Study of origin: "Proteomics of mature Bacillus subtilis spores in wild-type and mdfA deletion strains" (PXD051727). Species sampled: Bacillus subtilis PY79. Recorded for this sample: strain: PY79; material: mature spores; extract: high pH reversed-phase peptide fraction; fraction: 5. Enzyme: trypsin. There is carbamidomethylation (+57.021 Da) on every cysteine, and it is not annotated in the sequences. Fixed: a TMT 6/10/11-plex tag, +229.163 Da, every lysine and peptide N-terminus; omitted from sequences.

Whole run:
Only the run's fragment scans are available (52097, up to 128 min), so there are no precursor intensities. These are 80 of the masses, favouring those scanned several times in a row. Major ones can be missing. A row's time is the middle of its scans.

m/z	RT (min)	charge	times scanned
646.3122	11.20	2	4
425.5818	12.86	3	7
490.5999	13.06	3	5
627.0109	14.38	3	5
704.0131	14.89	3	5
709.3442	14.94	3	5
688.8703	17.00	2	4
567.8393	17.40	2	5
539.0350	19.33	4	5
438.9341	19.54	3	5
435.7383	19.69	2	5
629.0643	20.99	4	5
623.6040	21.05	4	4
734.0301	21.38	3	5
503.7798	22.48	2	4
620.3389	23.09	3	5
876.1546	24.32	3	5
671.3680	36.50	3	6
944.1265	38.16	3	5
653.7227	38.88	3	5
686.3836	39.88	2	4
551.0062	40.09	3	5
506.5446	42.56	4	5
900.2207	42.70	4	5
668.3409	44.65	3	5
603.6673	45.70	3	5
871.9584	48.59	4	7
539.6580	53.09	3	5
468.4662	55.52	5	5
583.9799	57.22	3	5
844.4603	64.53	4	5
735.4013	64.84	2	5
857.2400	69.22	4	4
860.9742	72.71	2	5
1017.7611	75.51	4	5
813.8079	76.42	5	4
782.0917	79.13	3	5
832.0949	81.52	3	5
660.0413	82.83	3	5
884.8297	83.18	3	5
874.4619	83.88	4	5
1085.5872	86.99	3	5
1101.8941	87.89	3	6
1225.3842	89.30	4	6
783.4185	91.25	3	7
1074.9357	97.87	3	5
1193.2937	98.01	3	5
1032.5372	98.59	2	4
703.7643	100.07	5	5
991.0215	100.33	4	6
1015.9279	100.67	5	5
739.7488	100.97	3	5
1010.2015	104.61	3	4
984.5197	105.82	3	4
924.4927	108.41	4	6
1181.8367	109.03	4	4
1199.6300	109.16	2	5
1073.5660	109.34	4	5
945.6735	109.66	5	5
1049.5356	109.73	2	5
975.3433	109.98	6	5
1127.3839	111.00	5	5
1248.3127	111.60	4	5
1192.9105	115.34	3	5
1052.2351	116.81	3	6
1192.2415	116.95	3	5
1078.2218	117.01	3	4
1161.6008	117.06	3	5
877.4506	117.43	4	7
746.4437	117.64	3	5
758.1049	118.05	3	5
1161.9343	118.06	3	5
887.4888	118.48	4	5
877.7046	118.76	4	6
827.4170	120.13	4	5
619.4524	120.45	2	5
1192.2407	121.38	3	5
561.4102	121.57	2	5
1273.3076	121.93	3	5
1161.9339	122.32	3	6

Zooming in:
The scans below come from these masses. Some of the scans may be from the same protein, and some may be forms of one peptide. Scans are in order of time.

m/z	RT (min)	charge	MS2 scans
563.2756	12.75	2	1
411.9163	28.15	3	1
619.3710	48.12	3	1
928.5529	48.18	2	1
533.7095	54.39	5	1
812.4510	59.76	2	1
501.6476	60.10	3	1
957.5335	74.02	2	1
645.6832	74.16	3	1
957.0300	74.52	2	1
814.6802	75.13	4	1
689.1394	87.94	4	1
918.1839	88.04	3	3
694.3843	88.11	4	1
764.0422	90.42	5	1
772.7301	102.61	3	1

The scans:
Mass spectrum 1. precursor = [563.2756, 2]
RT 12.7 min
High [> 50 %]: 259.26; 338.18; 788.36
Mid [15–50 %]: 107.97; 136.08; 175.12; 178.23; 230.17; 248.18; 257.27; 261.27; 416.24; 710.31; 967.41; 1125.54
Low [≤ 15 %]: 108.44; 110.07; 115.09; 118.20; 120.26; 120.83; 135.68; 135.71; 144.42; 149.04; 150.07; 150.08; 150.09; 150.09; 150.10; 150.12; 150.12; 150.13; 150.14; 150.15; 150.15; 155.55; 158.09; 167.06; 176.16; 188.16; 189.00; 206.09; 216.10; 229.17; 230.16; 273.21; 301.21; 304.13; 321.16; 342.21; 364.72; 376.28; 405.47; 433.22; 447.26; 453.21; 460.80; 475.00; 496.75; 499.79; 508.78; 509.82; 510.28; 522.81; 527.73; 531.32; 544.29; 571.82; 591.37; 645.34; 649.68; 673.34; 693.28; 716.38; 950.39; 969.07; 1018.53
Peaks accounted for: 175.12: y1+, 338.18: y2+, 453.21: y3+, 710.31: y5+, 301.21: b1+, 416.24: b2+, 544.29: b3+, 673.34: b4+, 788.36: b5+, 158.09: y1-NH3+, 321.16: y2-NH3+, 693.28: y5-NH3+, 273.21: a1+, 645.34: a4+, 1125.54: prec+, 136.08: Y immonium, 230.17: tag ion
Suggested sequence: ADQEDYR (confidence 90%)

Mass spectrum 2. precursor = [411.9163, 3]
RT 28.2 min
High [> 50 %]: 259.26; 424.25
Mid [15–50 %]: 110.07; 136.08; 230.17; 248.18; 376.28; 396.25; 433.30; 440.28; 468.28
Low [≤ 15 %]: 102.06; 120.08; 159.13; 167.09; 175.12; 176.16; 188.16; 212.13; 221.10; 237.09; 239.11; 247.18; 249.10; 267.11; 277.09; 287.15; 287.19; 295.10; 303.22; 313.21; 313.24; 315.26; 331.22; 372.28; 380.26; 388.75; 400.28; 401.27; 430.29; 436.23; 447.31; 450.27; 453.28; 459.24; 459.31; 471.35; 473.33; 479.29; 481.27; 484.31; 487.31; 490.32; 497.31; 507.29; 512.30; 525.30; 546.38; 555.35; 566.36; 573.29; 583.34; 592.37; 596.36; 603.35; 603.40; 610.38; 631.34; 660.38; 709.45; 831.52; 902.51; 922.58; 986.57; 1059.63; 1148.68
Peaks accounted for: 376.28: y1+, 447.31: y2+, 610.38: y3+, 287.19: b1+, 400.28: b2+, 487.31: b3+, 430.29: y2-NH3+, 592.37: y3-H2O+, 372.28: a2+, 459.31: a3+, 110.07: H immonium, 136.08: Y immonium, 230.17: tag ion
Suggested sequence: GLSHYAK (confidence 75%)

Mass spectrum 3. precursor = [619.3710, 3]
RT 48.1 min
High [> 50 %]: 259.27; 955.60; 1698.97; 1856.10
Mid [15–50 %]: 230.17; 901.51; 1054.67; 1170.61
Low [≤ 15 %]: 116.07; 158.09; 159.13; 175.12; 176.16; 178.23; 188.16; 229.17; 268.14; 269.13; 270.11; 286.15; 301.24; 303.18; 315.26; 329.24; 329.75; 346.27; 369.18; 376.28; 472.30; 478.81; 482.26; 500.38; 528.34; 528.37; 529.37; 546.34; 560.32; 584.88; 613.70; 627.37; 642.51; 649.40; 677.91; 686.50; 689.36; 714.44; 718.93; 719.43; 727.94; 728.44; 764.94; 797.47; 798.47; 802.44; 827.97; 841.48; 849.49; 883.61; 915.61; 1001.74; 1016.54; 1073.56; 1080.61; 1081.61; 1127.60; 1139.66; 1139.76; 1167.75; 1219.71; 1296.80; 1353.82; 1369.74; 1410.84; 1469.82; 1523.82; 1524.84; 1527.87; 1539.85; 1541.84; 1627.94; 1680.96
Peaks accounted for: 175.12: y1+, 303.18: y2+, 560.32: y5+, 689.36: y6+, 802.44: y7+, 901.51: y8+, 1016.54: y9+, 1073.56: y10+, 1170.61: y11+, 1527.87: y12+, 329.24: b1+, 686.50: b2+, 955.60: b5+, 1054.67: b6+, 1167.75: b7+, 1296.80: b8+, 1353.82: b9+, 727.94: b10++, 158.09: y1-NH3+, 286.15: y2-NH3+, 718.93: b10-H2O++, 301.24: a1+, 1139.76: a7+, 613.70: prec-NH3+++, 1856.10: prec+, 270.11: internal PGD, 369.18: internal PGDV, 482.26: internal PGDVL, 627.37: internal KPGD, 230.17: tag ion
Suggested sequence: VKPGDVLEGTVQR (confidence 99%)

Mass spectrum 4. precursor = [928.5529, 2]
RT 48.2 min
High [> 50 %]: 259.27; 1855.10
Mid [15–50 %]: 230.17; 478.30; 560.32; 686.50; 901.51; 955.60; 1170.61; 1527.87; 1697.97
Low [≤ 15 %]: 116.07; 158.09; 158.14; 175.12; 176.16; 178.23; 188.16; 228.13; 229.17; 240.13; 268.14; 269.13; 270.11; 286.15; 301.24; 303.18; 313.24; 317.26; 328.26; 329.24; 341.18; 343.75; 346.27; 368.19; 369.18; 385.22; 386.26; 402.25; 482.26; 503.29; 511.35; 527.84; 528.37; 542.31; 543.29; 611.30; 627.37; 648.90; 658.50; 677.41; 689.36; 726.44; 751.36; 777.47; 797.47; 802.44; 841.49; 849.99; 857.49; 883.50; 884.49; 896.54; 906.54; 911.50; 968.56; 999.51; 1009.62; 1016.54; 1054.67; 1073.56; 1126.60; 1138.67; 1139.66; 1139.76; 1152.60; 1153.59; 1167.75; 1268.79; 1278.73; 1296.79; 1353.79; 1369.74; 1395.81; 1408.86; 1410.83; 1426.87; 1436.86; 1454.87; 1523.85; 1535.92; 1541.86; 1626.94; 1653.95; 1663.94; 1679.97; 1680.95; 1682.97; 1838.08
Same neutral mass as scan 3, in a different charge state and at about the same time. Recurring here: scan 3's y5+, y6+, y7+, y8+, y9+, y10+, y11+ and y12+.
Peaks accounted for: 175.12: y1+, 303.18: y2+, 402.25: y3+, 503.29: y4+, 560.32: y5+, 689.36: y6+, 802.44: y7+, 901.51: y8+, 1016.54: y9+, 1073.56: y10+, 1170.61: y11+, 1527.87: y12+, 329.24: b1+, 686.50: b2+, 955.60: b5+, 1054.67: b6+, 527.84: b6++, 1167.75: b7+, 1296.79: b8+, 648.90: b8++, 677.41: b9++, 1454.87: b10+, 777.47: b11++, 158.09: y1-NH3+, 286.15: y2-NH3+, 385.22: y3-NH3+, 542.31: y5-H2O+, 543.29: y5-NH3+, 883.50: y8-H2O+, 884.49: y8-NH3+, 999.51: y9-NH3+, 1152.60: y11-H2O+, 1153.59: y11-NH3+, 1436.86: b10-H2O+, 1535.92: b11-H2O+, 301.24: a1+, 658.50: a2+, 1139.76: a7+, 1426.87: a10+, 228.13: internal VQ, 270.11: internal PGD, 369.18: internal PGDV, 482.26: internal PGDVL, 611.30: internal PGDVLE, 627.37: internal KPGD, 230.17: tag ion
Suggested sequence: VKPGDVLEGTVQR (confidence 99%)

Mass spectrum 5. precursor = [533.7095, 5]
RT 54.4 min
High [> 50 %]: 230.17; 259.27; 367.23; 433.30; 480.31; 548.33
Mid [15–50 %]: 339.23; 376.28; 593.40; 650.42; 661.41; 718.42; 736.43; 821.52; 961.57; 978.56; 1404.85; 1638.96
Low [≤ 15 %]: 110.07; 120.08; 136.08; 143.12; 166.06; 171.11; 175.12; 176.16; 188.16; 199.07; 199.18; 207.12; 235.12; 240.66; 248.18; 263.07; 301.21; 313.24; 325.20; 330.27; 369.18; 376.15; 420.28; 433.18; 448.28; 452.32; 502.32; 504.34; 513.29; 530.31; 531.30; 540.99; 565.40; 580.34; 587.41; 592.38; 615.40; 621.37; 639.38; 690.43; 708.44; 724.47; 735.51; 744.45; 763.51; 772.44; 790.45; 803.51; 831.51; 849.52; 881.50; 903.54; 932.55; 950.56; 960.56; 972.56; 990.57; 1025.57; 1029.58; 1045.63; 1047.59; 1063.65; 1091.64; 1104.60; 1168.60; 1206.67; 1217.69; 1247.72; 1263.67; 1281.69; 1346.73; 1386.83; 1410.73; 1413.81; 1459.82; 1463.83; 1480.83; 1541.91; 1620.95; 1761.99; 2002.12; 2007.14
Peaks accounted for: no assignments
Suggested sequence: no reliable match

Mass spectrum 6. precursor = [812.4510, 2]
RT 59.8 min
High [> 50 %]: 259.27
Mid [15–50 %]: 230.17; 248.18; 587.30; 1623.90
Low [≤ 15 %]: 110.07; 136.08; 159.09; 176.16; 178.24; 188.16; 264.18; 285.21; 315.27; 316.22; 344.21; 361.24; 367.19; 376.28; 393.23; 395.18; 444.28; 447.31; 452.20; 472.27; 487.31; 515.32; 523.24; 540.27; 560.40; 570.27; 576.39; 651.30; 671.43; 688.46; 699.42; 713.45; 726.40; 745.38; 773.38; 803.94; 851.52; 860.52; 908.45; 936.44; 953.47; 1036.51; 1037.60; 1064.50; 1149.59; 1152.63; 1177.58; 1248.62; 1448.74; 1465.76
Peaks accounted for: 376.28: y1+, 447.31: y2+, 560.40: y3+, 688.46: y4+, 851.52: y5+, 1037.60: y6+, 1152.63: y7+, 344.21: b1+, 472.27: b2+, 587.30: b3+, 773.38: b4+, 936.44: b5+, 1064.50: b6+, 1177.58: b7+, 1248.62: b8+, 671.43: y4-NH3+, 570.27: b3-NH3+, 316.22: a1+, 444.28: a2+, 745.38: a4+, 908.45: a5+, 1036.51: a6+, 1149.59: a7+, 803.94: prec-NH3++, 1623.90: prec+, 136.08: Y immonium, 159.09: W immonium, 230.17: tag ion
Suggested sequence: NQDWYQLAK (confidence 99%)

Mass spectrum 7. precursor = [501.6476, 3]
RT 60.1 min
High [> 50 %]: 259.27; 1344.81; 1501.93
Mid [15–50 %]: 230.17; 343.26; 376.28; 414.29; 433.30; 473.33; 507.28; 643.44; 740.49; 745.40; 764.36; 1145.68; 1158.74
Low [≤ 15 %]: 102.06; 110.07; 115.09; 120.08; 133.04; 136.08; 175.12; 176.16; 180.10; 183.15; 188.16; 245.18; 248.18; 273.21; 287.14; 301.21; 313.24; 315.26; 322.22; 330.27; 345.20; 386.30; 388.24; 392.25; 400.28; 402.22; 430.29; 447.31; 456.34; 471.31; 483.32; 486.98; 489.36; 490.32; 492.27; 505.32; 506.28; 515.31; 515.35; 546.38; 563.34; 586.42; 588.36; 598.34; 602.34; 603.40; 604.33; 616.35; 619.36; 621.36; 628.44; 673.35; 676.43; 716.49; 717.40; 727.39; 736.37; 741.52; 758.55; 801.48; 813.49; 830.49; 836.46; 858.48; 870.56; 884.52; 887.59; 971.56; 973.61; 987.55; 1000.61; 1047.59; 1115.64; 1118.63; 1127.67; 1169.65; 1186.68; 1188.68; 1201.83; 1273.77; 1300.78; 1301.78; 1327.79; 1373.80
Peaks accounted for: 376.28: y1+, 758.55: y4+, 887.59: y5+, 1158.74: y8+, 345.20: b1+, 402.22: b2+, 515.31: b3+, 616.35: b4+, 745.40: b5+, 858.48: b6+, 971.56: b7+, 1127.67: b8+, 515.35: y2-NH3+, 628.44: y3-NH3+, 741.52: y4-NH3+, 870.56: y5-NH3+, 598.34: b4-H2O+, 727.39: b5-H2O+, 588.36: a4+, 717.40: a5+, 102.06: E immonium, 230.17: tag ion
Suggested sequence: DGLTEILRK (confidence 99%)
Looks chimeric with: IGYLHAYAPAVNEK, charge 4, m/z 501.79; its peaks: 400.28: b2+, 505.32: y2+, 563.34: b3+, 619.36: y3+, 676.43: b4+, 813.49: b5+, 884.52: b6+, 1047.59: b7+

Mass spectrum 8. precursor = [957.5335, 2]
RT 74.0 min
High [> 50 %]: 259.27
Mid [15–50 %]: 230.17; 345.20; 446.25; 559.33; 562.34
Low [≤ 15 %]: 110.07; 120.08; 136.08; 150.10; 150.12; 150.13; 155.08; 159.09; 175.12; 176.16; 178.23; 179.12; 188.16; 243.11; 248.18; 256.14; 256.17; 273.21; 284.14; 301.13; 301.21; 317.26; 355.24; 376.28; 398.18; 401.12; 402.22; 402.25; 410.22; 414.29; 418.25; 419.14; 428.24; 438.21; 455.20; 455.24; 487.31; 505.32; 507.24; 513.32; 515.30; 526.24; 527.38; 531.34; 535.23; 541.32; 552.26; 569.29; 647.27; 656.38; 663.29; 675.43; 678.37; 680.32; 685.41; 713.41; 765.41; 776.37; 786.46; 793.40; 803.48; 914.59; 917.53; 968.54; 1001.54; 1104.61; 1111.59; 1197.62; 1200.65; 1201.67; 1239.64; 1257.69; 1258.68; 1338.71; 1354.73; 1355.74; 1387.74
Peaks accounted for: 376.28: y1+, 505.32: y2+, 562.34: y3+, 675.43: y4+, 803.48: y5+, 917.53: y6+, 1200.65: y8+, 1257.69: y9+, 1354.73: y10+, 345.20: b1+, 446.25: b2+, 559.33: b3+, 656.38: b4+, 713.41: b5+, 487.31: y2-H2O+, 786.46: y5-NH3+, 428.24: b2-H2O+, 541.32: b3-H2O+, 418.25: a2+, 531.34: a3+, 685.41: a5+, 155.08: internal PG, 243.11: internal NQ, 256.14: internal PW-CO, 284.14: internal PW, 301.13: internal WN, 398.18: internal PWN, 438.21: internal PGPW, 455.20: internal GPWN, 526.24: internal PWNQ, 552.26: internal PGPWN, 680.32: internal PGPWNQ, 159.09: W immonium, 230.17: tag ion, 1201.67: y8+ isotope, 1355.74: y10+ isotope
Suggested sequence: DTLPGPWNQIGEK isolated at M+1 (confidence 99%)

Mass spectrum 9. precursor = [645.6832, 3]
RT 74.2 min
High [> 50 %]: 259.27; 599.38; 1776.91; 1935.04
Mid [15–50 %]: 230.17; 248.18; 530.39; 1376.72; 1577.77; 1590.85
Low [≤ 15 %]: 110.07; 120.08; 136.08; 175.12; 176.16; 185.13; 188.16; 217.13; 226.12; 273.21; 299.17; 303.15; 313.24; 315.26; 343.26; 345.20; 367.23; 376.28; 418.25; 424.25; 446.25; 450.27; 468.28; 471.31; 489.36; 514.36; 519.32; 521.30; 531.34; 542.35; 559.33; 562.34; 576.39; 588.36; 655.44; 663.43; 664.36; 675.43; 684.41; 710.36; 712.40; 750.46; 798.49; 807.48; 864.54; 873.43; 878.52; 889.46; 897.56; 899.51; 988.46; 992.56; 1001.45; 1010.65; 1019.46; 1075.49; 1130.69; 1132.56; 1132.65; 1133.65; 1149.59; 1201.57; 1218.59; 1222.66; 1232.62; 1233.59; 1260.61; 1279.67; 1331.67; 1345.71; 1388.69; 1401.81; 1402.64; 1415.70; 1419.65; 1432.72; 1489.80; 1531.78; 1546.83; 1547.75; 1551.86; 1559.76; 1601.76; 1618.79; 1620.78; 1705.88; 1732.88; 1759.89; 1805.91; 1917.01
Peaks accounted for: no assignments
Suggested sequence: none found

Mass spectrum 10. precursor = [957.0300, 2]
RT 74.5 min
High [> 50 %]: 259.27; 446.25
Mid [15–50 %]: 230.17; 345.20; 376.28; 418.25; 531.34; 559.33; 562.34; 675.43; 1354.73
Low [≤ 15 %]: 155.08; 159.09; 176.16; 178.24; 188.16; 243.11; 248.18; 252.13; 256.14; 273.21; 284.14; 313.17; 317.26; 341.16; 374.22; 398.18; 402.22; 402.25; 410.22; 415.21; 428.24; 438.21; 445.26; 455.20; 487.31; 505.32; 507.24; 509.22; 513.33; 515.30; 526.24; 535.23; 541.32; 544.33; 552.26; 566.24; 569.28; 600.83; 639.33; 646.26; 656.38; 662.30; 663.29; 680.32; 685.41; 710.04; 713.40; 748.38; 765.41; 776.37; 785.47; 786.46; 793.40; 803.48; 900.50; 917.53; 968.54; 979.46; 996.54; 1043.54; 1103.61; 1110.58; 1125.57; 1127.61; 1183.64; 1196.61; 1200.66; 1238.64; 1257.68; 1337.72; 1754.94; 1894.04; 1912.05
Peaks accounted for: 376.28: y1+, 505.32: y2+, 562.34: y3+, 675.43: y4+, 803.48: y5+, 917.53: y6+, 1103.61: y7+, 1200.66: y8+, 600.83: y8++, 1257.68: y9+, 1354.73: y10+, 345.20: b1+, 446.25: b2+, 559.33: b3+, 656.38: b4+, 713.40: b5+, 996.54: b7+, 1110.58: b8+, 1238.64: b9+, 487.31: y2-H2O+, 544.33: y3-H2O+, 785.47: y5-H2O+, 786.46: y5-NH3+, 900.50: y6-NH3+, 1183.64: y8-NH3+, 1337.72: y10-NH3+, 428.24: b2-H2O+, 541.32: b3-H2O+, 418.25: a2+, 531.34: a3+, 685.41: a5+, 968.54: a7+, 155.08: internal PG, 243.11: internal NQ, 252.13: internal PGP, 256.14: internal PW-CO, 284.14: internal PW, 341.16: internal GPW, 398.18: internal PWN, 438.21: internal PGPW, 455.20: internal GPWN, 526.24: internal PWNQ, 552.26: internal PGPWN, 639.33: internal PWNQI, 680.32: internal PGPWNQ, 159.09: W immonium, 230.17: tag ion
Suggested sequence: DTLPGPWNQIGEK (confidence 99%)

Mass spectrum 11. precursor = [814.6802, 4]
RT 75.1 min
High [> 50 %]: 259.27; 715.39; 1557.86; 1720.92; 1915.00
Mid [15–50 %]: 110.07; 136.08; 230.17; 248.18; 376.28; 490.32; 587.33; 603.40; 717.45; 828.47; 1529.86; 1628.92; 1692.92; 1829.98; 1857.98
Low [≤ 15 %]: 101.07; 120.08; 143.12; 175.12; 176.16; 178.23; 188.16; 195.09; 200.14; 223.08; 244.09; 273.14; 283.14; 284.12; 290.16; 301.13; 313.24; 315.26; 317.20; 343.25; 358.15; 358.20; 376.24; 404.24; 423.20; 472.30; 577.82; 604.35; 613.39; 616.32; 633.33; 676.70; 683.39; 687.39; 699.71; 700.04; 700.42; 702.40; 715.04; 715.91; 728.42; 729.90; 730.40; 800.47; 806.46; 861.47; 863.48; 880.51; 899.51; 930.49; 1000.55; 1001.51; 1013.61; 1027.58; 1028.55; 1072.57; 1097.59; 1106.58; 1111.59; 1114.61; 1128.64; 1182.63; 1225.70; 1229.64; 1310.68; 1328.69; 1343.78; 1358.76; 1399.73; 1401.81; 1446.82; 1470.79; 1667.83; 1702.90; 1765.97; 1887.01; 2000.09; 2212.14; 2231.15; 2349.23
Peaks accounted for: no assignments
Suggested sequence: no reliable match

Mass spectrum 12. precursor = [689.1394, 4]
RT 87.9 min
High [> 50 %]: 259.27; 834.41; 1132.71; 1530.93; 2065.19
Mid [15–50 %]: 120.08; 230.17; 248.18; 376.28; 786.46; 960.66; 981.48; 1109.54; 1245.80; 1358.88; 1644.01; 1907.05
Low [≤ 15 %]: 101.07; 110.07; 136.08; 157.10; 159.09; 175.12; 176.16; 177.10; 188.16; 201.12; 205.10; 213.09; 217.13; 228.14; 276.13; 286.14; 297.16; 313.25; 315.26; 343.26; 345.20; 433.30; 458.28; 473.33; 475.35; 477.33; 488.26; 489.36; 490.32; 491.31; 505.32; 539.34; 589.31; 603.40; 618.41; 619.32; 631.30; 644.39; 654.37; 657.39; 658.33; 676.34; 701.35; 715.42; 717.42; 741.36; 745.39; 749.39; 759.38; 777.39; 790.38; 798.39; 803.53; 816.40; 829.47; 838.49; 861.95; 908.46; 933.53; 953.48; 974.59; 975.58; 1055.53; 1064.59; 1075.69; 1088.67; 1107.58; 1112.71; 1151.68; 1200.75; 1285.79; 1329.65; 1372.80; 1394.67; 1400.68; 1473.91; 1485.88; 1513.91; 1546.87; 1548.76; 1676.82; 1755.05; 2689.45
Peaks accounted for: 376.28: y1+, 490.32: y2+, 603.40: y3+, 960.66: y4+, 1075.69: y5+, 1132.71: y6+, 1245.80: y7+, 1358.88: y8+, 1473.91: y9+, 1530.93: y10+, 1644.01: y11+, 488.26: b2+, 589.31: b3+, 676.34: b4+, 777.39: b5+, 834.41: b6+, 981.48: b7+, 1109.54: b8+, 1394.67: b11+, 1513.91: y10-NH3+, 1755.05: y12-NH3+, 658.33: b4-H2O+, 759.38: b5-H2O+, 816.40: b6-H2O+, 749.39: a5+, 953.48: a7+, 177.10: internal GF-CO, 205.10: internal GF, 228.14: internal LN, 276.13: internal FQ, 286.14: internal LGD, 101.07: Q immonium, 120.08: F immonium, 230.17: tag ion
Suggested sequence: EETSTGFQLGDLIGDKLNK isolated at M+1 (confidence 99%)

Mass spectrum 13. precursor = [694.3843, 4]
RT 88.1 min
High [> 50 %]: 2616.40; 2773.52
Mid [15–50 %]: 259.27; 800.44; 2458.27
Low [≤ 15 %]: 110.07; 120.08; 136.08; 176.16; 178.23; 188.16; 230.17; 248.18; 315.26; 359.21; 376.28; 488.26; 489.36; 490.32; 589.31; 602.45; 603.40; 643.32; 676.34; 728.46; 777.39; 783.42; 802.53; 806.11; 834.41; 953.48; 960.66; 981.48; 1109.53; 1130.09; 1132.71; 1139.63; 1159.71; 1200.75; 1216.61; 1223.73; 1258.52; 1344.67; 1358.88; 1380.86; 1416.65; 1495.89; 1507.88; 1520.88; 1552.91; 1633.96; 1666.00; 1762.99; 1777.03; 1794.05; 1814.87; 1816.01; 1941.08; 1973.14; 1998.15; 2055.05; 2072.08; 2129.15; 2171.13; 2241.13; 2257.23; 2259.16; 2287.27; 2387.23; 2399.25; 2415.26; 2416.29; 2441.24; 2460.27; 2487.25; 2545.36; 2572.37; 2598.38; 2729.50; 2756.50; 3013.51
Peaks accounted for: 376.28: y1+, 490.32: y2+, 603.40: y3+, 960.66: y4+, 1132.71: y6+, 1358.88: y8+, 1495.89: y9+, 1552.91: y10+, 1666.00: y11+, 1794.05: y12+, 1998.15: y14+, 2287.27: y17+, 806.11: y18+++, 359.21: b1+, 488.26: b2+, 589.31: b3+, 676.34: b4+, 777.39: b5+, 834.41: b6+, 981.48: b7+, 1109.53: b8+, 1416.65: b11+, 1814.87: b15+, 2399.25: b18+, 1777.03: y12-NH3+, 953.48: a7+, 120.08: F immonium, 230.17: tag ion
Suggested sequence: EETSTGFQLGDLIGDKLNK with a sodium ion in place of a proton (+21.982 Da) (unlocalised) (confidence 90%)

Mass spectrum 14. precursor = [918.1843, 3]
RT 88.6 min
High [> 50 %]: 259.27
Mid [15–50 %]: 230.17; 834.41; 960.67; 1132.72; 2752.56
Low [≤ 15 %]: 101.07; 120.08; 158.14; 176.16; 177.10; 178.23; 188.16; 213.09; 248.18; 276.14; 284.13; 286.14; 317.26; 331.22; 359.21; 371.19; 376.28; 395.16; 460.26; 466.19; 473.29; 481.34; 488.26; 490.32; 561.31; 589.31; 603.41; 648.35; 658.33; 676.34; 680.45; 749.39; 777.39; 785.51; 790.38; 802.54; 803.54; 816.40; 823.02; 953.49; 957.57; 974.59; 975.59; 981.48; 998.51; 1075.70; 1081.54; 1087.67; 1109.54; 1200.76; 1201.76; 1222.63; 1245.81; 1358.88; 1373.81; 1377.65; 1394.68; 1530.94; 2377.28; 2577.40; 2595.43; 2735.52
Against scan 13, this peptide measures about 21.98 Da lighter. The peaks in common include scan 13's b7+, b8+, y1+, y2+, y3+, y4+, y6+ and y8+. Moved by the same mass: that scan's b11+ to 1394.68, b18+ to 2377.28, y10+ to 1530.94.
Peaks accounted for: 376.28: y1+, 490.32: y2+, 603.41: y3+, 960.67: y4+, 1075.70: y5+, 1132.72: y6+, 1245.81: y7+, 1358.88: y8+, 1530.94: y10+, 359.21: b1+, 488.26: b2+, 589.31: b3+, 676.34: b4+, 777.39: b5+, 834.41: b6+, 981.48: b7+, 1109.54: b8+, 1222.63: b9+, 1394.68: b11+, 2377.28: b18+, 473.29: y2-NH3+, 658.33: b4-H2O+, 816.40: b6-H2O+, 1377.65: b11-NH3+, 331.22: a1+, 460.26: a2+, 561.31: a3+, 648.35: a4+, 749.39: a5+, 953.49: a7+, 1081.54: a8+, 2752.56: prec+, 276.14: internal FQ, 286.14: internal LGD, 101.07: Q immonium, 120.08: F immonium, 230.17: tag ion
Suggested sequence: EETSTGFQLGDLIGDKLNK (confidence 99%)

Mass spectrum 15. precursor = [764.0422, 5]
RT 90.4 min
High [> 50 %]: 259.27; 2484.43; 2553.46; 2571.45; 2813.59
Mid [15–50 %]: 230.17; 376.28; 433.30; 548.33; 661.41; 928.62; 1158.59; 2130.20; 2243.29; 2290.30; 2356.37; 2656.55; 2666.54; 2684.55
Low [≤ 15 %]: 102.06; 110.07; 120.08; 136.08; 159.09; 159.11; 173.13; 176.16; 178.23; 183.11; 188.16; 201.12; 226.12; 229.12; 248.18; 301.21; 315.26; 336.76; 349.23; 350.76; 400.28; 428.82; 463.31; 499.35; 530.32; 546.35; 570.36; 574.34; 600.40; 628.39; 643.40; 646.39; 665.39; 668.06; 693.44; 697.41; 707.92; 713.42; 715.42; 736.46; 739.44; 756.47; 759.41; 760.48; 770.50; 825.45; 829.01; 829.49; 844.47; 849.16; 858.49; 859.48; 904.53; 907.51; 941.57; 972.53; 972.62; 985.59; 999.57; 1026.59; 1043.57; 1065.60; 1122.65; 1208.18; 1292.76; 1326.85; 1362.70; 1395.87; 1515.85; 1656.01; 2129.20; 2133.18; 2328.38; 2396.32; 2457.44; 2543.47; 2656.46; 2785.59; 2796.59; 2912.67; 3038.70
Peaks accounted for: 376.28: y1+, 433.30: y2+, 548.33: y3+, 661.41: y4+, 760.48: y5+, 904.53: y7+, 301.21: b1+, 400.28: b2+, 499.35: b3+, 628.39: b4+, 715.42: b5+, 844.47: b6+, 972.53: b7+, 1043.57: b8+, 1158.59: b9+, 1515.85: b10+, 2130.20: b13+, 2243.29: b14+, 2356.37: b15+, 2484.43: b16+, 2571.45: b17+, 2684.55: b18+, 2813.59: b19+, 2912.67: b20+, 530.32: y3-H2O+, 643.40: y4-H2O+, 985.59: y8-H2O+, 697.41: b5-H2O+, 2553.46: b17-H2O+, 2666.54: b18-H2O+, 2796.59: b19-NH3+, 3038.70: b22-H2O+, 2328.38: a15+, 2543.47: a17+, 2656.55: a18+, 2785.59: a19+, 173.13: internal SL-CO, 183.11: internal SL-H2O, 201.12: internal SL, 229.12: internal VE, 972.62: internal KKQE, 102.06: E immonium, 230.17: tag ion
Suggested sequence: AVVESEQAN(deam)KKQELLQSLEVGSVLDGK (confidence 99%)

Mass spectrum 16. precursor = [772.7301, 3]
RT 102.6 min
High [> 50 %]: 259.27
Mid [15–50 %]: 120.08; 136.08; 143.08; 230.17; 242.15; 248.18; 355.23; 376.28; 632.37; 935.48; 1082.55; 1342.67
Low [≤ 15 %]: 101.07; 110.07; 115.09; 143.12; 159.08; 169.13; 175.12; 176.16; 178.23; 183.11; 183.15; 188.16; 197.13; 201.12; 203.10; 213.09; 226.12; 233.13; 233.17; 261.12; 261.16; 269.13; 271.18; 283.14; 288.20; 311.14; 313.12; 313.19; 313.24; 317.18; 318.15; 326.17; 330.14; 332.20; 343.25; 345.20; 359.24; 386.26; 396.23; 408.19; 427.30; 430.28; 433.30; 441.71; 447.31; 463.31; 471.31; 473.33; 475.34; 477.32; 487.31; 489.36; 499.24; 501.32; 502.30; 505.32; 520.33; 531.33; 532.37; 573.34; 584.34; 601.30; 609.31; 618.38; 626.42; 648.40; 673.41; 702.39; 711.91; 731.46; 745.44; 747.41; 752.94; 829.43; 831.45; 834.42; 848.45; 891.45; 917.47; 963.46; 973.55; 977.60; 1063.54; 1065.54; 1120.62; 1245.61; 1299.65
Peaks accounted for: no assignments
Suggested sequence: not identified

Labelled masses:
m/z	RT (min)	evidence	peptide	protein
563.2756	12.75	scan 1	ADQEDYR	ypfD
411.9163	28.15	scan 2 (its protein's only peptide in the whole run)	GLSHYAK (uncertain)	yukB, if the peptide is right (rests on one peptide)
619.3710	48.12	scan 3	VKPGDVLEGTVQR	ypfD
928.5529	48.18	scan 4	VKPGDVLEGTVQR	ypfD
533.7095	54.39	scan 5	unknown	-
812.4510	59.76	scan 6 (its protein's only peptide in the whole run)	NQDWYQLAK	yurR (rests on one peptide)
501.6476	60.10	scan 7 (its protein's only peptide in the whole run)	DGLTEILRK	yloU (rests on one peptide)
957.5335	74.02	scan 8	DTLPGPWNQIGEK isolated at M+1	ypfD
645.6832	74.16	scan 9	unknown	-
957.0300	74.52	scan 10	DTLPGPWNQIGEK	ypfD
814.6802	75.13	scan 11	unknown	-
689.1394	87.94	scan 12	EETSTGFQLGDLIGDKLNK isolated at M+1	ypfD
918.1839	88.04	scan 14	EETSTGFQLGDLIGDKLNK	ypfD
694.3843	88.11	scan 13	EETSTGFQLGDLIGDKLNK, carrying a sodium ion in place of a proton (+21.982 Da) at an undetermined site	ypfD
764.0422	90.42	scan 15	AVVESEQAN(deam)KKQELLQSLEVGSVLDGK	ypfD
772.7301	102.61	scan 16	unknown	-

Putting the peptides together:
- Scans 1, 3, 4, 8, 10, 12, 13, 14 and 15: 5 peptides of Small ribosomal subunit protein bS1 homolog (ypfD, P38494). These scans cover residues 168-194, 257-282, 350-356 and 362-380 of its 382 residues.